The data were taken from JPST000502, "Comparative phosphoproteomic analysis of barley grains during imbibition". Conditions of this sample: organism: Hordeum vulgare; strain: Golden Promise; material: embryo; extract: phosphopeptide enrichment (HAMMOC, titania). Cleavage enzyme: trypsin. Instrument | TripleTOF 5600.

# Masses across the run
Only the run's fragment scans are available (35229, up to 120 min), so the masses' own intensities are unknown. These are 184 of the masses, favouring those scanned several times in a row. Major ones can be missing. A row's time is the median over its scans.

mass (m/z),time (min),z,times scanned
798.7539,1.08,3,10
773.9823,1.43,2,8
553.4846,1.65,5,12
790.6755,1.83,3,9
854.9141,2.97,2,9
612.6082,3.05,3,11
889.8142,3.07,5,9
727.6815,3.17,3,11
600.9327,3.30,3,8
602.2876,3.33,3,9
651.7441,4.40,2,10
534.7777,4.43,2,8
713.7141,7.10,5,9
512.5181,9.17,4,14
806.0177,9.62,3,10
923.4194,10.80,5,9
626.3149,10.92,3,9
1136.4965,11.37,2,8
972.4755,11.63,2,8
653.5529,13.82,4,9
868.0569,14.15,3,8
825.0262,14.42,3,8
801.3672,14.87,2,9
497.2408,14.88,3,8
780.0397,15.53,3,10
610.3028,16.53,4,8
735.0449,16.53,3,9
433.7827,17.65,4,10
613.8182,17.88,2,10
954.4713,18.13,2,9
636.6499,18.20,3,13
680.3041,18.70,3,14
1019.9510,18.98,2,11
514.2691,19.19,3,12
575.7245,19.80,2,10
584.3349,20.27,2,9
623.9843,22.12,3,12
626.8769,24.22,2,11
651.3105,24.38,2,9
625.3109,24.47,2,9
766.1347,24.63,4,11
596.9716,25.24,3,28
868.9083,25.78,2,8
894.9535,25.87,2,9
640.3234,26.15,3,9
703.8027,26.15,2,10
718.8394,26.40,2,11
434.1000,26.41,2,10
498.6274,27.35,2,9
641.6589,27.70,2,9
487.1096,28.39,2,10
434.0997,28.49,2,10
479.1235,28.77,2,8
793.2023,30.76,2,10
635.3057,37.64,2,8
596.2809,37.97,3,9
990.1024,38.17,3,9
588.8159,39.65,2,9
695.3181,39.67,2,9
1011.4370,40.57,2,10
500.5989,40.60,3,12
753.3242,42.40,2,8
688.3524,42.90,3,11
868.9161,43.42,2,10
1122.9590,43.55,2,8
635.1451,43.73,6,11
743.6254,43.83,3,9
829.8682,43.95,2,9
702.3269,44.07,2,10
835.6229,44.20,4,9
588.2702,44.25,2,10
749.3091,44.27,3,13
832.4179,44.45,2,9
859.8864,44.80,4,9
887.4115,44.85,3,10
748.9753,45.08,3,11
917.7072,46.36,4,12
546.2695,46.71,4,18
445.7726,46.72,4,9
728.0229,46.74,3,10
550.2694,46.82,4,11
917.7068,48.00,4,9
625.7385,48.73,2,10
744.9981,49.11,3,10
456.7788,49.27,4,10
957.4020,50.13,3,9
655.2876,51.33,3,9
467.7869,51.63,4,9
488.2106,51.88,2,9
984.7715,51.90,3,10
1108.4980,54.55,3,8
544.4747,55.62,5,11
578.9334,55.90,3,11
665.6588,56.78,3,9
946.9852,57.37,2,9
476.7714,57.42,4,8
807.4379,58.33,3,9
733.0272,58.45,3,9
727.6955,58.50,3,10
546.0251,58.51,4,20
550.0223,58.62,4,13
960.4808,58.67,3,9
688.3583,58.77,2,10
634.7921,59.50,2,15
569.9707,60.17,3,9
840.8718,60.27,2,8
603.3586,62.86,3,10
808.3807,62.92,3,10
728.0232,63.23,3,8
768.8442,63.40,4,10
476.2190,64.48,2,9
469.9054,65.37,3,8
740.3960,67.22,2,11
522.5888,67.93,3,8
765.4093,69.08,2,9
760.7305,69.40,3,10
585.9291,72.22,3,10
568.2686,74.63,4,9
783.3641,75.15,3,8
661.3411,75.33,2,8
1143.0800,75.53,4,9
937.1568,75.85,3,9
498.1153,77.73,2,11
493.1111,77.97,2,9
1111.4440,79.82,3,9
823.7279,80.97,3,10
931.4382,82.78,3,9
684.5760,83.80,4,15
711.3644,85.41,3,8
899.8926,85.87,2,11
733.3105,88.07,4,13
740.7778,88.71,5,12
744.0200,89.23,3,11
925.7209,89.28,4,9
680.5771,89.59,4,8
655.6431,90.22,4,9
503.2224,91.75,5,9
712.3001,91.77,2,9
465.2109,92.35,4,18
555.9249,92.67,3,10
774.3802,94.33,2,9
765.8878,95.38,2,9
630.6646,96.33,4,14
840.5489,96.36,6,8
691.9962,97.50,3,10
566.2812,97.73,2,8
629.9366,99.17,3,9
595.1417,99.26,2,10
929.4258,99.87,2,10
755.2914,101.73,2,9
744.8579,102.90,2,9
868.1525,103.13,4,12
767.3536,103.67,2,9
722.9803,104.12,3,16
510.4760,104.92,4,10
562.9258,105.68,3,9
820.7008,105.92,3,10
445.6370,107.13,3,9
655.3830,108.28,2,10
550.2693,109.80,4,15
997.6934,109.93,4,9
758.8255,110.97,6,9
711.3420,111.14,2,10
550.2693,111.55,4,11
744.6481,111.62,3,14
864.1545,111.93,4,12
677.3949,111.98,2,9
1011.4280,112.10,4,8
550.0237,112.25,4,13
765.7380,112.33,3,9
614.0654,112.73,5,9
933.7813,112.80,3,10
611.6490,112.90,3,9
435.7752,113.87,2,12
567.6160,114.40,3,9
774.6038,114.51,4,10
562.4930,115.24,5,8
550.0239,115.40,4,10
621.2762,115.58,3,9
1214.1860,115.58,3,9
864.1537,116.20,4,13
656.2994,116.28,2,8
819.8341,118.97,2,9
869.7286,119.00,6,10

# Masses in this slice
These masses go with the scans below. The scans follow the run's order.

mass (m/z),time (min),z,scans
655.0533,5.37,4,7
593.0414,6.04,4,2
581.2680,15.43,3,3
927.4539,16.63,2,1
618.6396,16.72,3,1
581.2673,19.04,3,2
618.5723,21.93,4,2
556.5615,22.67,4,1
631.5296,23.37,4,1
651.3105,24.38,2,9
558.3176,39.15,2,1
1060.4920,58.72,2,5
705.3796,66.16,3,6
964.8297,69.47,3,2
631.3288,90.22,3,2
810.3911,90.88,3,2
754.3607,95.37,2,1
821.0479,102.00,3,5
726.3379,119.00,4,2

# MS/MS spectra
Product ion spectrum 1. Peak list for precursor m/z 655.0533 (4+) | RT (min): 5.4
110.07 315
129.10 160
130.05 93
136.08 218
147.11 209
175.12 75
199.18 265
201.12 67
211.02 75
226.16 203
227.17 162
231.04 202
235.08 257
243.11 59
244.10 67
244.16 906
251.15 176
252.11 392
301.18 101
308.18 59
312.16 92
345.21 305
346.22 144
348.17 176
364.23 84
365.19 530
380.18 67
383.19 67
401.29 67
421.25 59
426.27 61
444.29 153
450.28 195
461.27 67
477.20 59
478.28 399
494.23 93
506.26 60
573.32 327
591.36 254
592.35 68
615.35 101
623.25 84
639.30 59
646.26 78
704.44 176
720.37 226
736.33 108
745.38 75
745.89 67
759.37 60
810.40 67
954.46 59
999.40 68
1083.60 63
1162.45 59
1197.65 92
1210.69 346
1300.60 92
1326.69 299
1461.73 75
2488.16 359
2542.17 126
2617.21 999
Proposed peptides:
1. ILNHLIHNQNEYC[Glutathione]M[Oxidation]EVTPK | strong
Explained peaks: 110.07 [H immonium], 136.08 [Y immonium], 147.11 [y1], 199.18 [a2], 226.16 [y2-H2O], 227.17 [b2], 244.16 [y2], 251.15 [internal HL], 252.11 [internal NH], 345.21 [y3], 364.23 [internal HLI], 365.19 [internal LNH], 421.25 [b7++], 426.27 [y4-H2O], 444.29 [y4], 450.28 [a4], 477.20 [internal M[Oxidation]EVT], 478.28 [b4], 573.32 [y5], 591.36 [b5], 646.26 [y8++], 704.44 [b6], 720.37 [y6], 745.38 [b12++], 1083.60 [b9], 1197.65 [b10], 1326.69 [b11]

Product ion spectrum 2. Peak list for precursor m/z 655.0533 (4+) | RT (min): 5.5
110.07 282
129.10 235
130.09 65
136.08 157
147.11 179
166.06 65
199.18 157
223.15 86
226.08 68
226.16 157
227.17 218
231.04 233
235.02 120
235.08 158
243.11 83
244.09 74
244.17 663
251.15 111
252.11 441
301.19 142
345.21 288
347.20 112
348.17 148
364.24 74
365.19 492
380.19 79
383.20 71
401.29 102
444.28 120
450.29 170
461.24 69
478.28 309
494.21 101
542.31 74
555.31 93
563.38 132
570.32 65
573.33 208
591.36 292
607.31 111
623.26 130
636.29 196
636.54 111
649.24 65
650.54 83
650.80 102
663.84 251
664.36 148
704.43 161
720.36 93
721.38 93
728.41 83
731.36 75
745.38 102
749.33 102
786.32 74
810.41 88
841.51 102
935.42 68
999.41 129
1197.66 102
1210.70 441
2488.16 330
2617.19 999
The same precursor as scan 1 and at about the same time. Recurring here: scan 1's b10, b12++, y1, y2, y3, y4, y5 and y6.
Proposed peptides:
1. ILNHLIHNQNEYC[Glutathione]M[Oxidation]EVTPK | strong
Explained peaks: 110.07 [H immonium], 129.10 [y1-H2O], 130.09 [y1-NH3], 136.08 [Y immonium], 147.11 [y1], 199.18 [a2], 226.16 [y2-H2O], 227.17 [b2], 244.17 [y2], 345.21 [y3], 365.19 [internal LNH], 444.28 [y4], 461.24 [b4-NH3], 478.28 [b4], 494.21 [internal HNQN], 542.31 [b9++], 555.31 [y5-H2O], 573.33 [y5], 591.36 [b5], 650.54 [precursor-H2O++++], 650.80 [precursor-NH3++++], 663.84 [b11++], 704.43 [b6], 720.36 [y6], 745.38 [b12++], 841.51 [b7], 1197.66 [b10], 2617.19 [precursor]

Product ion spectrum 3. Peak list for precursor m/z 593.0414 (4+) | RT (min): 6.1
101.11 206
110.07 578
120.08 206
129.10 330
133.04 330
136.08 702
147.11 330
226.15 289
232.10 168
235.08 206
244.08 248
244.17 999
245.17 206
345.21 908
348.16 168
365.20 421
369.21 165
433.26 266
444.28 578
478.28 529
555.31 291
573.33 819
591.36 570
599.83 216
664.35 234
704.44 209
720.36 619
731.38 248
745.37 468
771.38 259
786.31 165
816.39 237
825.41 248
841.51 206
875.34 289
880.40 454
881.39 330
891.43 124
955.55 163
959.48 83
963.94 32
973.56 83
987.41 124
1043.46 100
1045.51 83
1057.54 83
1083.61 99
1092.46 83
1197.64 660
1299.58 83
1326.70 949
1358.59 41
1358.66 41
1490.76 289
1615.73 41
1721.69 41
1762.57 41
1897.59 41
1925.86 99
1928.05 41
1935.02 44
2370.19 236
Compared with scan 1, this peptide measures about 248.05 Da lighter. Recurring here: that scan's b11, b12++, y1, y2, y3, y4, y5 and y6.
Proposed peptides:
1. ILNHLIHNQNEYC[Carbamidomethyl]M[Oxidation]EVTPK | very strong
Explained peaks: 110.07 [H immonium], 129.10 [y1-H2O], 133.04 [C(cam) immonium], 136.08 [Y immonium], 147.11 [y1], 226.15 [y2-H2O], 244.17 [y2], 345.21 [y3], 365.20 [internal LNH], 444.28 [y4], 478.28 [b4], 555.31 [y5-H2O], 573.33 [y5], 591.36 [b5], 704.44 [b6], 720.36 [y6], 745.37 [b12++], 816.39 [b13-H2O++], 841.51 [b7], 880.40 [y7], 881.39 [y14-NH3++], 955.55 [b8], 1043.46 [y8], 1083.61 [b9], 1197.64 [b10], 1326.70 [b11], 1925.86 [b15]

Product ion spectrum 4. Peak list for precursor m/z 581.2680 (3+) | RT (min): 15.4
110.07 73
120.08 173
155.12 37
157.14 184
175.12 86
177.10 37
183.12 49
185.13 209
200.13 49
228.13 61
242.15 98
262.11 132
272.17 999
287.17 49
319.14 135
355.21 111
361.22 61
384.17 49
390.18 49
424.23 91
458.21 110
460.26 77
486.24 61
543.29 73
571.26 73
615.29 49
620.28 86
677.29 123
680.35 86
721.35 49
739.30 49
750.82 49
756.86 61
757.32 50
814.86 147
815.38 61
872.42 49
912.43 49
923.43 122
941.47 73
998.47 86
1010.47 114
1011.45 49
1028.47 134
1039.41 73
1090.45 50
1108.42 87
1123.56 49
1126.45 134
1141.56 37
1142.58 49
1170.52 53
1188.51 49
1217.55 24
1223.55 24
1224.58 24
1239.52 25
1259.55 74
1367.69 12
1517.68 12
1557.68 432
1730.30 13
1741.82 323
Proposed peptides:
1. LAGFNLSSSSHTST[Phospho]PR | moderate
2. LAGFNLSSSSHT[Phospho]STPR | very weak
3. LAGFNLSS[Phospho]SSHTSTPR | very weak
The fragments leave the site open.
Explained peaks, taking the likeliest candidate: 110.07 [H immonium], 120.08 [F immonium], 175.12 [y1], 185.13 [b2], 228.13 [internal NL], 242.15 [b3], 272.17 [y2], 319.14 [internal GFN], 355.21 [y3-H3PO4], 390.18 [internal AGFN], 486.24 [b5-NH3], 543.29 [y5-H3PO4], 620.28 [y11++], 677.29 [y12++], 680.35 [y6-H3PO4], 750.82 [y13++], 814.86 [y15++], 1028.47 [y10-H3PO4], 1039.41 [y9], 1126.45 [y10], 1141.56 [y11-H3PO4], 1239.52 [y11], 1557.68 [y14]

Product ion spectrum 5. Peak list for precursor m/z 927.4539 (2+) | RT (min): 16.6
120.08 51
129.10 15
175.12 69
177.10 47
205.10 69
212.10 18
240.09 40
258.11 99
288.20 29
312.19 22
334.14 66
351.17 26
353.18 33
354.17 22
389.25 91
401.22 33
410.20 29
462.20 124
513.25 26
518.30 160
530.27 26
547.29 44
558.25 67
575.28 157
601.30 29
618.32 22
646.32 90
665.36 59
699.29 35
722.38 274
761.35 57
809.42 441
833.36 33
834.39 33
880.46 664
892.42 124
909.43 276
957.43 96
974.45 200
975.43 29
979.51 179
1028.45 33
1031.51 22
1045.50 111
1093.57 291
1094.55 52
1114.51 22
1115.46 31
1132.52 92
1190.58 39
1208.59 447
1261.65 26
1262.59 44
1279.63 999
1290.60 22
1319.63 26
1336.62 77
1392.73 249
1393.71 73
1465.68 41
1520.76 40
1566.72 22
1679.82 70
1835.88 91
Proposed peptides:
1. GFEQIADNVASGFETIR | very strong
Explained peaks: 120.08 [F immonium], 175.12 [y1], 177.10 [a2], 258.11 [internal EQ], 288.20 [y2], 334.14 [b3], 389.25 [y3], 462.20 [b4], 518.30 [y4], 547.29 [y10++], 558.25 [b5-NH3], 575.28 [b5], 646.32 [b6], 665.36 [y5], 722.38 [y6], 761.35 [b7], 809.42 [y7], 880.46 [y8], 957.43 [b9-NH3], 974.45 [b9], 979.51 [y9], 1028.45 [b10-NH3], 1045.50 [b10], 1093.57 [y10], 1114.51 [b11-H2O], 1132.52 [b11], 1190.58 [y11-H2O], 1208.59 [y11], 1262.59 [y12-NH3], 1279.63 [y12], 1336.62 [b13], 1392.73 [y13], 1465.68 [b14], 1520.76 [y14], 1566.72 [b15], 1679.82 [b16]

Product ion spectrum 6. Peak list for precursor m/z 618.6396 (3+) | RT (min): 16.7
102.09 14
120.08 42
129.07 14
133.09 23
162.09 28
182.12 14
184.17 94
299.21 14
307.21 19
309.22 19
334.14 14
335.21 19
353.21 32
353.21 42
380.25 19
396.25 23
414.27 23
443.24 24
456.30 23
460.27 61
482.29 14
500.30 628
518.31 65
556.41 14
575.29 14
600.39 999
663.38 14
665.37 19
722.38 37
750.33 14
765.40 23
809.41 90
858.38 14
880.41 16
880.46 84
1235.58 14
Same neutral mass as scan 5, at another charge and at about the same time. Recurring here: scan 5's b3, y5, y6, y7 and y8.
Proposed peptides:
1. GFEQIADNVASGFETIR | strong
Explained peaks: 120.08 [F immonium], 334.14 [b3], 575.29 [b5], 665.37 [y5], 722.38 [y6], 809.41 [y7], 858.38 [b8-NH3], 880.46 [y8]

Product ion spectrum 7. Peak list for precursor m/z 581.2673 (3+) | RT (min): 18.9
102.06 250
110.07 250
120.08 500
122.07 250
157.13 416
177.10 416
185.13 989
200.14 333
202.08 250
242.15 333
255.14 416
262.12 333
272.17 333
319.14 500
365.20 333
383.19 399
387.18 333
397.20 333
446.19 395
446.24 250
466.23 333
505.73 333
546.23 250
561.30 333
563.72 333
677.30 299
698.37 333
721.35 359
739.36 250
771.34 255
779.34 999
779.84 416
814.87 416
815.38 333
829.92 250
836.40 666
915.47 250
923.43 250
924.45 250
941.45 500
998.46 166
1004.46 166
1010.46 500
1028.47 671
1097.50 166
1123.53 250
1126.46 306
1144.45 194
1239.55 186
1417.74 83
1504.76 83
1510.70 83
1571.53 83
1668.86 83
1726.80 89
Proposed peptides:
1. LAGFNLSSS[Phospho]SHTSTPR | weak
2. LAGFNLSSSS[Phospho]HTSTPR | very weak
3. LAGFNLSS[Phospho]SSHTSTPR | very weak
The fragments leave the site open.
Explained peaks, taking the likeliest candidate: 110.07 [H immonium], 157.13 [a2], 185.13 [b2], 242.15 [b3], 272.17 [y2], 319.14 [internal GFN], 561.30 [y5], 563.72 [y10++], 677.30 [y12++], 698.37 [y6], 779.34 [y14++], 814.87 [y15++], 941.45 [y9-H3PO4], 1028.47 [y10-H3PO4], 1126.46 [y10], 1239.55 [y11]

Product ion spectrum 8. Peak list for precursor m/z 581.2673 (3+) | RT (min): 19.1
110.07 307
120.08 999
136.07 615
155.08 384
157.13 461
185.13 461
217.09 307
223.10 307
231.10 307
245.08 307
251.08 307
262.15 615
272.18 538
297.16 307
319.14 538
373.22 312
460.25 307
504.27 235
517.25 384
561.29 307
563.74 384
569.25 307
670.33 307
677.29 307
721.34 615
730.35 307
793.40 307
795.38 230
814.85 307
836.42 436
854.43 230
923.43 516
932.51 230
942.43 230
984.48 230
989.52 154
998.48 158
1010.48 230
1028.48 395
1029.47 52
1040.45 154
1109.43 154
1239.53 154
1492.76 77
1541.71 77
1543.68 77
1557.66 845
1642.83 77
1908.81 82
Proposed peptides:
1. LAGFNLSS[Phospho]SSHTSTPR | very weak
2. LAGFNLSSS[Phospho]SHTSTPR | very weak
3. LAGFNLSSSS[Phospho]HTSTPR | very weak
4. LAGFNLS[Phospho]SSSHTSTPR | very weak
The fragments leave the site open.
Explained peaks, taking the likeliest candidate: 110.07 [H immonium], 157.13 [a2], 185.13 [b2], 319.14 [internal GFN], 373.22 [y3], 460.25 [y4], 561.29 [y5], 677.29 [y12++], 730.35 [y14-H3PO4++], 814.85 [y15++], 1028.48 [y10-H3PO4], 1109.43 [y10-NH3], 1239.53 [y11], 1557.66 [y14]

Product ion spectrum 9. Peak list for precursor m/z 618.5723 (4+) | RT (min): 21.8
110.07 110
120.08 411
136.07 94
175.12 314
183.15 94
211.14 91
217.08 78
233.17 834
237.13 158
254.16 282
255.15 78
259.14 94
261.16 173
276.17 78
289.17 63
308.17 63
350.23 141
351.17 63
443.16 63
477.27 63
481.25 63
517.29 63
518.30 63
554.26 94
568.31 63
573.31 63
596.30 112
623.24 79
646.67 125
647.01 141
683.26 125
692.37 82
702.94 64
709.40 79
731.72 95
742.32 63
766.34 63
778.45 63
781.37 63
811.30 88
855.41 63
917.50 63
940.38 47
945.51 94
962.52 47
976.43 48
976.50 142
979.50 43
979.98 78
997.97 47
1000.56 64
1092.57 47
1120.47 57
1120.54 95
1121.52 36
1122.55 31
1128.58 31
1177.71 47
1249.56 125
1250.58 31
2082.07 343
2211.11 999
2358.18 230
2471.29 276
Proposed peptides:
1. IFPRPTSGPLRPIVQC[Glutathione]QTR | very weak
Explained peaks: 120.08 [F immonium], 175.12 [y1], 183.15 [internal PL-CO], 211.14 [internal PL], 233.17 [a2], 254.16 [internal PR], 259.14 [y2-NH3], 261.16 [b2], 276.17 [y2], 477.27 [b9++], 1249.56 [y8], 2211.11 [y17], 2358.18 [y18]

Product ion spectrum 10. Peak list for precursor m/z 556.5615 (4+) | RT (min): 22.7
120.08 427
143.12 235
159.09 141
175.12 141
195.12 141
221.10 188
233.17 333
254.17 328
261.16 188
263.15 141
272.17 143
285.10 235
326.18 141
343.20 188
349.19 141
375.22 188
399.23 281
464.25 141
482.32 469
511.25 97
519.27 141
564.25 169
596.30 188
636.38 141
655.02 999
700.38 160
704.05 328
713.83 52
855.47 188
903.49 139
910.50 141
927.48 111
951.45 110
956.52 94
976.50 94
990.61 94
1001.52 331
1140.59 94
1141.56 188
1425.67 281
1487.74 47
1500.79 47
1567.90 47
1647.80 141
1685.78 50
Proposed peptides:
1. IFPRPTSGPLRPIVQC[Carbamidomethyl]QTR | strong
Explained peaks: 120.08 [F immonium], 175.12 [y1], 233.17 [a2], 261.16 [b2], 564.25 [y4], 655.02 [y17+++], 704.05 [y18+++], 855.47 [y15++], 910.50 [b16++], 1001.52 [y8], 1140.59 [y9-NH3]

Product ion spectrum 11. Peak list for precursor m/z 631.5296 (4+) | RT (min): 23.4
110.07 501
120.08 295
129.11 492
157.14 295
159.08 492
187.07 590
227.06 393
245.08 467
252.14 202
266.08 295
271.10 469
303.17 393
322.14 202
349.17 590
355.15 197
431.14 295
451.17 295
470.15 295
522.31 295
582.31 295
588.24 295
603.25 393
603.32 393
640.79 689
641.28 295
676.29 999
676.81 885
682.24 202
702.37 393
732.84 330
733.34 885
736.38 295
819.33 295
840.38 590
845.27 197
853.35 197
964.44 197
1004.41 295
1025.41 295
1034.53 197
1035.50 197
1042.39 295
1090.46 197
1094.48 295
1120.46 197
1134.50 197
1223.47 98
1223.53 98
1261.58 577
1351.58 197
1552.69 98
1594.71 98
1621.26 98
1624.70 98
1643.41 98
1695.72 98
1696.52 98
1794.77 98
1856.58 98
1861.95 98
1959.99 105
Proposed peptides:
1. DANGEDELGSALAGEDENHHLSDK | strong
Explained peaks: 187.07 [b2], 349.17 [y3], 431.14 [internal GEDE], 470.15 [b5-NH3], 603.25 [y10-H2O++], 640.79 [y11++], 676.29 [y12++], 732.84 [y13++], 736.38 [y6], 840.38 [y16++], 1042.39 [b11-NH3], 1094.48 [y9], 1223.53 [y10], 1351.58 [y12]

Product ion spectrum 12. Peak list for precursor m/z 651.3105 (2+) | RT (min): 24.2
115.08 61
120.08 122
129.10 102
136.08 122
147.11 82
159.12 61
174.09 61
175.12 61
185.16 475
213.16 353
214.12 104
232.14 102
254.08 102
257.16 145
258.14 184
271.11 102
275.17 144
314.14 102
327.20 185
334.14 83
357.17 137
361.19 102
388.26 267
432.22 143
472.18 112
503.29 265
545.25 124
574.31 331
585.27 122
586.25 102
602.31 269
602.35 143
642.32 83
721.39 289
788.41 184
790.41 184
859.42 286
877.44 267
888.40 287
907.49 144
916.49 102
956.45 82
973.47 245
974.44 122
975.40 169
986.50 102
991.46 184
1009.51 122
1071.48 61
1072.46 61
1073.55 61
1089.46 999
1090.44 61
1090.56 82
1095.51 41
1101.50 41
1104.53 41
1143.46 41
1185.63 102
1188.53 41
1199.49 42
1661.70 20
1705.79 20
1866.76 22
Proposed peptides:
1. LVNSS[Phospho]FADLQK | very strong
Explained peaks: 120.08 [F immonium], 129.10 [y1-H2O], 147.11 [y1], 185.16 [a2], 213.16 [b2], 214.12 [internal VN], 275.17 [y2], 327.20 [b3], 334.14 [internal FAD], 388.26 [y3], 503.29 [y4], 574.31 [y5], 586.25 [y10-NH3++], 602.31 [precursor-H3PO4++], 721.39 [y6], 790.41 [y7-H3PO4], 877.44 [y8-H3PO4], 888.40 [y7], 991.46 [y9-H3PO4], 1089.46 [y9], 1090.56 [y10-H3PO4], 1188.53 [y10]

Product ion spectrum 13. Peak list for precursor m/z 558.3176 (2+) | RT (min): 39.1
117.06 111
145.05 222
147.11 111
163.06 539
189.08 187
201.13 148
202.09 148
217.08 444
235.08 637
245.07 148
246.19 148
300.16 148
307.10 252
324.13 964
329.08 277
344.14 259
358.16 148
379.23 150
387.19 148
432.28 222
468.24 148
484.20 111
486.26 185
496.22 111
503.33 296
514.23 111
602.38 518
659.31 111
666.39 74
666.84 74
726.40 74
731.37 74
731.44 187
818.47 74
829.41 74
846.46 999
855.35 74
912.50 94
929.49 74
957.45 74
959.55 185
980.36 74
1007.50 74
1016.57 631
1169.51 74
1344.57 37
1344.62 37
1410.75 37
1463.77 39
Proposed peptides:
1. VGIDEVASVVK | very strong
Explained peaks: 147.11 [y1], 300.16 [internal EVA], 344.14 [internal DEV], 358.16 [internal IDE], 387.19 [internal EVAS], 432.28 [y4], 503.33 [y5], 602.38 [y6], 731.44 [y7], 846.46 [y8], 959.55 [y9], 1016.57 [y10]

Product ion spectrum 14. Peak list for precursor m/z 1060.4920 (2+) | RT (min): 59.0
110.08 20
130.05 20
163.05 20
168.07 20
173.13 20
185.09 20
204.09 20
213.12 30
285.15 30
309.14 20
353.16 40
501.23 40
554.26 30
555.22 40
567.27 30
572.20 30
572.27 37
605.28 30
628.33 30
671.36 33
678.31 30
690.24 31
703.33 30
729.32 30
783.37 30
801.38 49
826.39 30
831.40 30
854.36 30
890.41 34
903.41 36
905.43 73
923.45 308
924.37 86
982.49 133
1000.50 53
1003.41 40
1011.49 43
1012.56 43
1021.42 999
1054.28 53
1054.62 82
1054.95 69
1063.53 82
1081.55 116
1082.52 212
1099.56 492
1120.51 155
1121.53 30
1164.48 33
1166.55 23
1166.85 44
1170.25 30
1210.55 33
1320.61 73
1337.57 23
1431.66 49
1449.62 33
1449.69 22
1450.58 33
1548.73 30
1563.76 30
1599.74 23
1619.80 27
Proposed peptides:
1. SENGLAVESIVPPPASS[Phospho]EEK | strong
Explained peaks: 501.23 [b5], 554.26 [b6-H2O], 572.20 [y4], 572.27 [b6], 801.38 [y15-H2O++], 826.39 [y8-H3PO4], 923.45 [y9-H3PO4], 924.37 [y8], 982.49 [b10-H2O], 1000.50 [b10], 1003.41 [y9-H2O], 1011.49 [precursor-H3PO4++], 1021.42 [y9], 1081.55 [b11-H2O], 1082.52 [b11-NH3], 1099.56 [b11], 1120.51 [y10], 1320.61 [y12], 1431.66 [y13-H2O], 1548.73 [y14]

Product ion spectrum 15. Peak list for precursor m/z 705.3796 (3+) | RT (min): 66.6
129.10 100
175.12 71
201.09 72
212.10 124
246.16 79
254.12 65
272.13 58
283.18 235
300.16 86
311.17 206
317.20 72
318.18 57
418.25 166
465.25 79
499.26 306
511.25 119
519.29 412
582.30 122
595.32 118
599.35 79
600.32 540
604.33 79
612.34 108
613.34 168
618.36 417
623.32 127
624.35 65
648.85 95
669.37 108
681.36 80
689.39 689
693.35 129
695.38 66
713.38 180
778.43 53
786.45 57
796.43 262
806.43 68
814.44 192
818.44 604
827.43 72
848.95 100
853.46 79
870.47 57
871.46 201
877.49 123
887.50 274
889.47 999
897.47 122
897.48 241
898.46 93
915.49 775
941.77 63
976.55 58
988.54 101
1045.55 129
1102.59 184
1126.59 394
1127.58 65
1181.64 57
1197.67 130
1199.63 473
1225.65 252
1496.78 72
Proposed peptides:
1. NRLDLTTTPGGVAEAVTTAAR | very strong
Explained peaks: 175.12 [y1], 212.10 [internal PGG], 246.16 [y2], 254.12 [b2-NH3], 272.13 [internal AEA], 300.16 [y3-NH3], 311.17 [internal PGGV], 317.20 [y3], 418.25 [y4], 499.26 [b4], 511.25 [internal PGGVAE], 519.29 [y5], 595.32 [b5-NH3], 600.32 [y13++], 604.33 [b12-H2O++], 612.34 [b5], 613.34 [b12++], 618.36 [y6], 648.85 [b13++], 689.39 [y7], 695.38 [b6-H2O], 713.38 [b6], 786.45 [a7], 796.43 [b7-H2O], 814.44 [b7], 818.44 [y8], 848.95 [b17++], 871.46 [y9-H2O], 887.50 [a8], 889.47 [y9], 897.48 [b8-H2O], 898.46 [b8-NH3], 915.49 [b8], 988.54 [y10], 1045.55 [y11], 1102.59 [y12], 1126.59 [b11], 1181.64 [y13-H2O], 1199.63 [y13], 1225.65 [b12], 1496.78 [b15]

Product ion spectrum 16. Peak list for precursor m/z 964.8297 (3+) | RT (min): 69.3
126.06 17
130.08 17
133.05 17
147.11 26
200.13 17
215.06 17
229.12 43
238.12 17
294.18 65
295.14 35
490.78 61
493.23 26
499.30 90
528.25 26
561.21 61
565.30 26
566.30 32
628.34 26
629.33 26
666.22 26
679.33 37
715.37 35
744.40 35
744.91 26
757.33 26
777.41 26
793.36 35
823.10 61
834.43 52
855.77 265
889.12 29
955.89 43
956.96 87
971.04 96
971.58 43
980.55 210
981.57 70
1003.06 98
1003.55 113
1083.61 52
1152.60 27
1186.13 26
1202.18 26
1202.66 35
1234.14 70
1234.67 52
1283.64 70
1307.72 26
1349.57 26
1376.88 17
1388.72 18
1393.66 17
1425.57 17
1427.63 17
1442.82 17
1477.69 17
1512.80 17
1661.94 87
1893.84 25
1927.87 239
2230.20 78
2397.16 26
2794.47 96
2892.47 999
Proposed peptides:
1. VEVPAS[Phospho]PQPVM[Oxidation]PTRVEVPAALEPVQR | strong
Explained peaks: 229.12 [b2], 490.78 [y9++], 499.30 [y4], 561.21 [internal PAS[Phospho]PQ], 565.30 [b6-H3PO4], 628.34 [y5], 744.40 [b14-H3PO4++], 855.77 [y23+++], 956.96 [b17++], 980.55 [y9], 1003.06 [y18++], 1234.14 [y23-H3PO4++], 1307.72 [y12], 1388.72 [y25-NH3++], 1661.94 [y15], 2230.20 [y20], 2397.16 [y21], 2892.47 [precursor]

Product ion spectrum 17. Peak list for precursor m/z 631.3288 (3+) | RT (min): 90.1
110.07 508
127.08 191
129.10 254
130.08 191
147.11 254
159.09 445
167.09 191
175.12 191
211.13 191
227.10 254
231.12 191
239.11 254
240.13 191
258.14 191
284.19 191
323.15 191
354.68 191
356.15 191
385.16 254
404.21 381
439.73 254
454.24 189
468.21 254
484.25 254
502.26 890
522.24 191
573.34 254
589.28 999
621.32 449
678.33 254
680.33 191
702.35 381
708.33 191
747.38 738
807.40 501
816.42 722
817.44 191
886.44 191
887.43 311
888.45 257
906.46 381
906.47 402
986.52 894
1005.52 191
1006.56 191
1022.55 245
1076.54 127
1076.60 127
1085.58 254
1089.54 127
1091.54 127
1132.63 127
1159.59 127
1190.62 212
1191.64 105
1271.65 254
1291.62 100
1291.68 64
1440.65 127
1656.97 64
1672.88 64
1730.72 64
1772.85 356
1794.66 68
Proposed peptides:
1. VPWTHWVVANISPEEK | very strong
Explained peaks: 110.07 [H immonium], 130.08 [y1-NH3], 147.11 [y1], 159.09 [W immonium], 239.11 [internal TH], 404.21 [b6++], 484.25 [b4], 502.26 [y4], 589.28 [y5], 621.32 [b5], 702.35 [y6], 708.33 [internal PWTHW], 807.40 [b6], 816.42 [y7], 888.45 [b7-H2O], 906.46 [b7], 986.52 [y9], 1005.52 [b8], 1085.58 [y10], 1190.62 [b10], 1271.65 [y11]

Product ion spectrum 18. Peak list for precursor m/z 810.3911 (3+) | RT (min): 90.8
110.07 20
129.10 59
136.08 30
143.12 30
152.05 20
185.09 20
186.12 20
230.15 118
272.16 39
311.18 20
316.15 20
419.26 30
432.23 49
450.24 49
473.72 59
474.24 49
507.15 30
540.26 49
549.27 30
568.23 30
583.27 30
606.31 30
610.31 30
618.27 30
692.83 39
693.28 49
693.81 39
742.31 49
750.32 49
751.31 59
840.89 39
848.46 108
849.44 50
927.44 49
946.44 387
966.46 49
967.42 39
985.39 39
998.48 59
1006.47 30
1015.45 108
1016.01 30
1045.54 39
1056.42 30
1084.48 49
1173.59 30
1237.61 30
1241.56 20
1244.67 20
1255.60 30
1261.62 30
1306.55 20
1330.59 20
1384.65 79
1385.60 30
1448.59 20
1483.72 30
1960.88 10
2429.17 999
Proposed peptides:
1. VATKPPTSEADASEVPVTTHS[Phospho]PK | strong
Explained peaks: 110.07 [H immonium], 129.10 [y1-H2O], 143.12 [a2], 272.16 [b3], 450.24 [y4-H3PO4], 473.72 [y8++], 507.15 [internal TTHS[Phospho]], 549.27 [b11++], 583.27 [internal PPTSEA], 692.83 [b14++], 750.32 [y6], 848.46 [y8-H3PO4], 946.44 [y8], 966.46 [y19-H3PO4++], 1006.47 [y19-H2O++], 1015.45 [y19++], 1084.48 [b21-H2O++], 1237.61 [b13-H2O], 1255.60 [b13], 1384.65 [b14], 1483.72 [b15]

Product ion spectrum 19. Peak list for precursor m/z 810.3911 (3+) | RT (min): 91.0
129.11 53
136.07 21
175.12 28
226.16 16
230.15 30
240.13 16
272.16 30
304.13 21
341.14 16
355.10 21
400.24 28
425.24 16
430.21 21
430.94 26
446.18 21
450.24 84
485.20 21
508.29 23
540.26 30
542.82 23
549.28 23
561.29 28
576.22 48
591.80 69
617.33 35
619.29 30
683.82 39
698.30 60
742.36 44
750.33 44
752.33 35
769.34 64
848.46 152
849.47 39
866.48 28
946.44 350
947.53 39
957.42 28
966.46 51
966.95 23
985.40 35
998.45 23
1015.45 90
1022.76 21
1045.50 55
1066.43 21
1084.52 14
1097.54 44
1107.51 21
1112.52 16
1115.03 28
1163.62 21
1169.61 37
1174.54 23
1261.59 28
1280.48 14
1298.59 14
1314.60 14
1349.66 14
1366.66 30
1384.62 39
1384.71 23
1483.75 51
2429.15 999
The same precursor as scan 18 and at about the same time. Shared peaks include that scan's b3, b11++, b15, y6, y8 and y19++.
Proposed peptides:
1. VATKPPTSEADASEVPVTTHS[Phospho]PK | strong
Explained peaks: 272.16 [b3], 425.24 [internal EVPV], 450.24 [y4-H3PO4], 540.26 [b11-H2O++], 549.28 [b11++], 683.82 [b14-H2O++], 742.36 [b15++], 750.33 [y6], 848.46 [y8-H3PO4], 946.44 [y8], 947.53 [y9-H3PO4], 966.46 [y19-H3PO4++], 966.95 [y18++], 1015.45 [y19++], 1045.50 [y9], 1097.54 [b11], 1163.62 [y11-H3PO4], 1174.54 [y10], 1261.59 [y11], 1314.60 [y12-H2O], 1349.66 [y13-H3PO4], 1366.66 [b14-H2O], 1483.75 [b15], 2429.15 [precursor]

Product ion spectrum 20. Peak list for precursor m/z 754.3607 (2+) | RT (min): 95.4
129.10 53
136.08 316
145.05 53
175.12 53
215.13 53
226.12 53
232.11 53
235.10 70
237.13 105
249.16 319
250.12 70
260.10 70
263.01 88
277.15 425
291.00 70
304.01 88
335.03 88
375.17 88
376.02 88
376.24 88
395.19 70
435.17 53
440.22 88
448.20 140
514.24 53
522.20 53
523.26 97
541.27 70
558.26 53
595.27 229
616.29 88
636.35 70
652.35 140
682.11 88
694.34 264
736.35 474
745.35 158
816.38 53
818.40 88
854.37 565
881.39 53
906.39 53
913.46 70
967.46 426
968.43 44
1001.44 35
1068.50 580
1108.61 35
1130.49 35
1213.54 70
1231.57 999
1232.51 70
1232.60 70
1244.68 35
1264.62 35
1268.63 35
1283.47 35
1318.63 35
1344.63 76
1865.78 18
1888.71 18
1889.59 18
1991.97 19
Proposed peptides:
1. YLYTLC[Carbamidomethyl]VFDADK | very strong
Explained peaks: 129.10 [y1-H2O], 136.08 [Y immonium], 232.11 [internal C[Carbamidomethyl]V-CO], 249.16 [a2], 260.10 [internal C[Carbamidomethyl]V], 277.15 [b2], 440.22 [b3], 448.20 [y4], 522.20 [internal C[Carbamidomethyl]VFD], 523.26 [b4-H2O], 541.27 [b4], 595.27 [y5], 616.29 [y10++], 694.34 [y6], 745.35 [precursor-H2O++], 854.37 [y7], 913.46 [b7], 967.46 [y8], 1068.50 [y9], 1213.54 [y10-H2O], 1231.57 [y10], 1344.63 [y11]

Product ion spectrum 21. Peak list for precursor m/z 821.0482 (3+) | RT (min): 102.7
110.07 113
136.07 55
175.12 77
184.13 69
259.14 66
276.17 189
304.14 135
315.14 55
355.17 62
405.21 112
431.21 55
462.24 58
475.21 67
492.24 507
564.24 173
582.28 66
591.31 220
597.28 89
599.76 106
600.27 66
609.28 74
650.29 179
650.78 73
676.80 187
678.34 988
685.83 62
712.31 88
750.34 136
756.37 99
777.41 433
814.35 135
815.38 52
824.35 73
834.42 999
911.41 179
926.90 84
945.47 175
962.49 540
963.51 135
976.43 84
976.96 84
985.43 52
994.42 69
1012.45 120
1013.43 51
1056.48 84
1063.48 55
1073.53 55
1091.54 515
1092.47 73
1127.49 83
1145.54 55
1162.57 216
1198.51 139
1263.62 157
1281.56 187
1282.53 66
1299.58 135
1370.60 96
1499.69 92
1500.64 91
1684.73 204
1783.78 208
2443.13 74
Proposed peptides:
1. M[Oxidation]GVVGHDQATDATAEQGVSVSETR | very strong
Explained peaks: 110.07 [H immonium], 175.12 [y1], 259.14 [y2-NH3], 276.17 [y2], 304.14 [b3], 405.21 [y3], 475.21 [y4-NH3], 492.24 [y4], 564.24 [b11++], 591.31 [y5], 597.28 [b6], 599.76 [b12++], 650.29 [b13++], 676.80 [b14-H2O++], 678.34 [y6], 712.31 [b7], 777.41 [y7], 814.35 [b16++], 815.38 [precursor-NH3+++], 834.42 [y8], 911.41 [b9], 926.90 [b19-H2O++], 945.47 [y9-NH3], 962.49 [y9], 976.43 [b20-H2O++], 985.43 [b20++], 1012.45 [b10], 1063.48 [b11-CH4SO], 1073.53 [y10-H2O], 1091.54 [y10], 1127.49 [b11], 1145.54 [y11-NH3], 1162.57 [y11], 1198.51 [b12], 1263.62 [y12], 1281.56 [b13-H2O], 1282.53 [b13-NH3], 1299.58 [b13], 1370.60 [b14], 1684.73 [b17], 1783.78 [b18]

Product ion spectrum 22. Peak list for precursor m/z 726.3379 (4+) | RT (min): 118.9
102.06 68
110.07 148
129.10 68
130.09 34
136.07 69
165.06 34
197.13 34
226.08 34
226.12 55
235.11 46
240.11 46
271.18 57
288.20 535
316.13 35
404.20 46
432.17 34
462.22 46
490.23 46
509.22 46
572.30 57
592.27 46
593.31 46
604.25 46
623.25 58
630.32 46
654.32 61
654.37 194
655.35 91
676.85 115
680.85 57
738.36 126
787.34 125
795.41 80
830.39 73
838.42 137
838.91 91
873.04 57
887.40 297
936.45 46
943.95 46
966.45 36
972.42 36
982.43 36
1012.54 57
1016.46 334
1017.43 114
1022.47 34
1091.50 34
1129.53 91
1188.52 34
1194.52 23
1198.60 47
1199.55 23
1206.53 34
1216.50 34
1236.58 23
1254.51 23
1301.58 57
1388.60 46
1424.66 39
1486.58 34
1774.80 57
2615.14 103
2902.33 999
Proposed peptides:
1. KVENTEEGELSLDSQEHRS[Phospho]PGPDIR | moderate
2. KVENTEEGELSLDS[Phospho]QEHRSPGPDIR | very weak
The fragments leave the site open.
Explained peaks, taking the likeliest candidate: 110.07 [H immonium], 271.18 [y2-NH3], 288.20 [y2], 572.30 [b5], 654.37 [y6], 738.36 [y13-H3PO4++], 787.34 [y13++], 830.39 [b7], 838.42 [y15-H3PO4++], 887.40 [b8], 943.95 [y16++], 1016.46 [b9], 1129.53 [b10], 1199.55 [b11-NH3], 2615.14 [b23], 2902.33 [precursor]

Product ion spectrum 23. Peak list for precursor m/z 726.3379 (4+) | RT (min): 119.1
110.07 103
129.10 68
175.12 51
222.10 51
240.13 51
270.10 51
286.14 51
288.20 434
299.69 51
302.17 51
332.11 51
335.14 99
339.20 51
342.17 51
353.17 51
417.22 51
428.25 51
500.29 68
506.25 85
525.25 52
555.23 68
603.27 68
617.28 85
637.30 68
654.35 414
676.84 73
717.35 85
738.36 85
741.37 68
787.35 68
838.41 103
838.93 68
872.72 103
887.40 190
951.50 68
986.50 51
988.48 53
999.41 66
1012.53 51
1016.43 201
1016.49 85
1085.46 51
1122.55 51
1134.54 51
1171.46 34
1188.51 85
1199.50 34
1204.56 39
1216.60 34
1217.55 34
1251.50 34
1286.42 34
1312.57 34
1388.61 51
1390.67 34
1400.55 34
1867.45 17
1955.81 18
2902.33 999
Proposed peptides:
1. KVENTEEGELSLDSQEHRS[Phospho]PGPDIR | moderate
2. KVENTEEGELSLDS[Phospho]QEHRSPGPDIR | very weak
The fragments leave the site open.
Explained peaks, taking the likeliest candidate: 110.07 [H immonium], 175.12 [y1], 288.20 [y2], 339.20 [b3-H2O], 342.17 [b6-H2O++], 500.29 [y4], 654.35 [y6], 738.36 [y13-H3PO4++], 787.35 [y13++], 838.41 [y15-H3PO4++], 887.40 [b8], 999.41 [b9-NH3], 1016.43 [b9]

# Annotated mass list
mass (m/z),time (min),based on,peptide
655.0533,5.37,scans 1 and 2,ILNHLIHNQNEYC[Glutathione]M[Oxidation]EVTPK
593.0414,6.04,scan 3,ILNHLIHNQNEYC[Carbamidomethyl]M[Oxidation]EVTPK
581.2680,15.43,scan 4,LAGFNLSSSSHTST[Phospho]PR (site uncertain)
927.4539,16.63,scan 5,GFEQIADNVASGFETIR
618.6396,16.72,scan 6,GFEQIADNVASGFETIR
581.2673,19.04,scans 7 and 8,LAGFNLSSS[Phospho]SHTSTPR (site uncertain)
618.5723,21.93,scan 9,IFPRPTSGPLRPIVQC[Glutathione]QTR (only a guess)
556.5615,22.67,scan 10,IFPRPTSGPLRPIVQC[Carbamidomethyl]QTR
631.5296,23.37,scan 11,DANGEDELGSALAGEDENHHLSDK
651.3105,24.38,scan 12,LVNSS[Phospho]FADLQK
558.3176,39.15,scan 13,VGIDEVASVVK
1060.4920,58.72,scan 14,SENGLAVESIVPPPASS[Phospho]EEK
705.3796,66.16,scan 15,NRLDLTTTPGGVAEAVTTAAR
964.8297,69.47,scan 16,VEVPAS[Phospho]PQPVM[Oxidation]PTRVEVPAALEPVQR
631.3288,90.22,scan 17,VPWTHWVVANISPEEK
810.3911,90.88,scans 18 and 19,VATKPPTSEADASEVPVTTHS[Phospho]PK
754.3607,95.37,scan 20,YLYTLC[Carbamidomethyl]VFDADK
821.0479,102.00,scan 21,M[Oxidation]GVVGHDQATDATAEQGVSVSETR
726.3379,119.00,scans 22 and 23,KVENTEEGELSLDSQEHRS[Phospho]PGPDIR (site uncertain)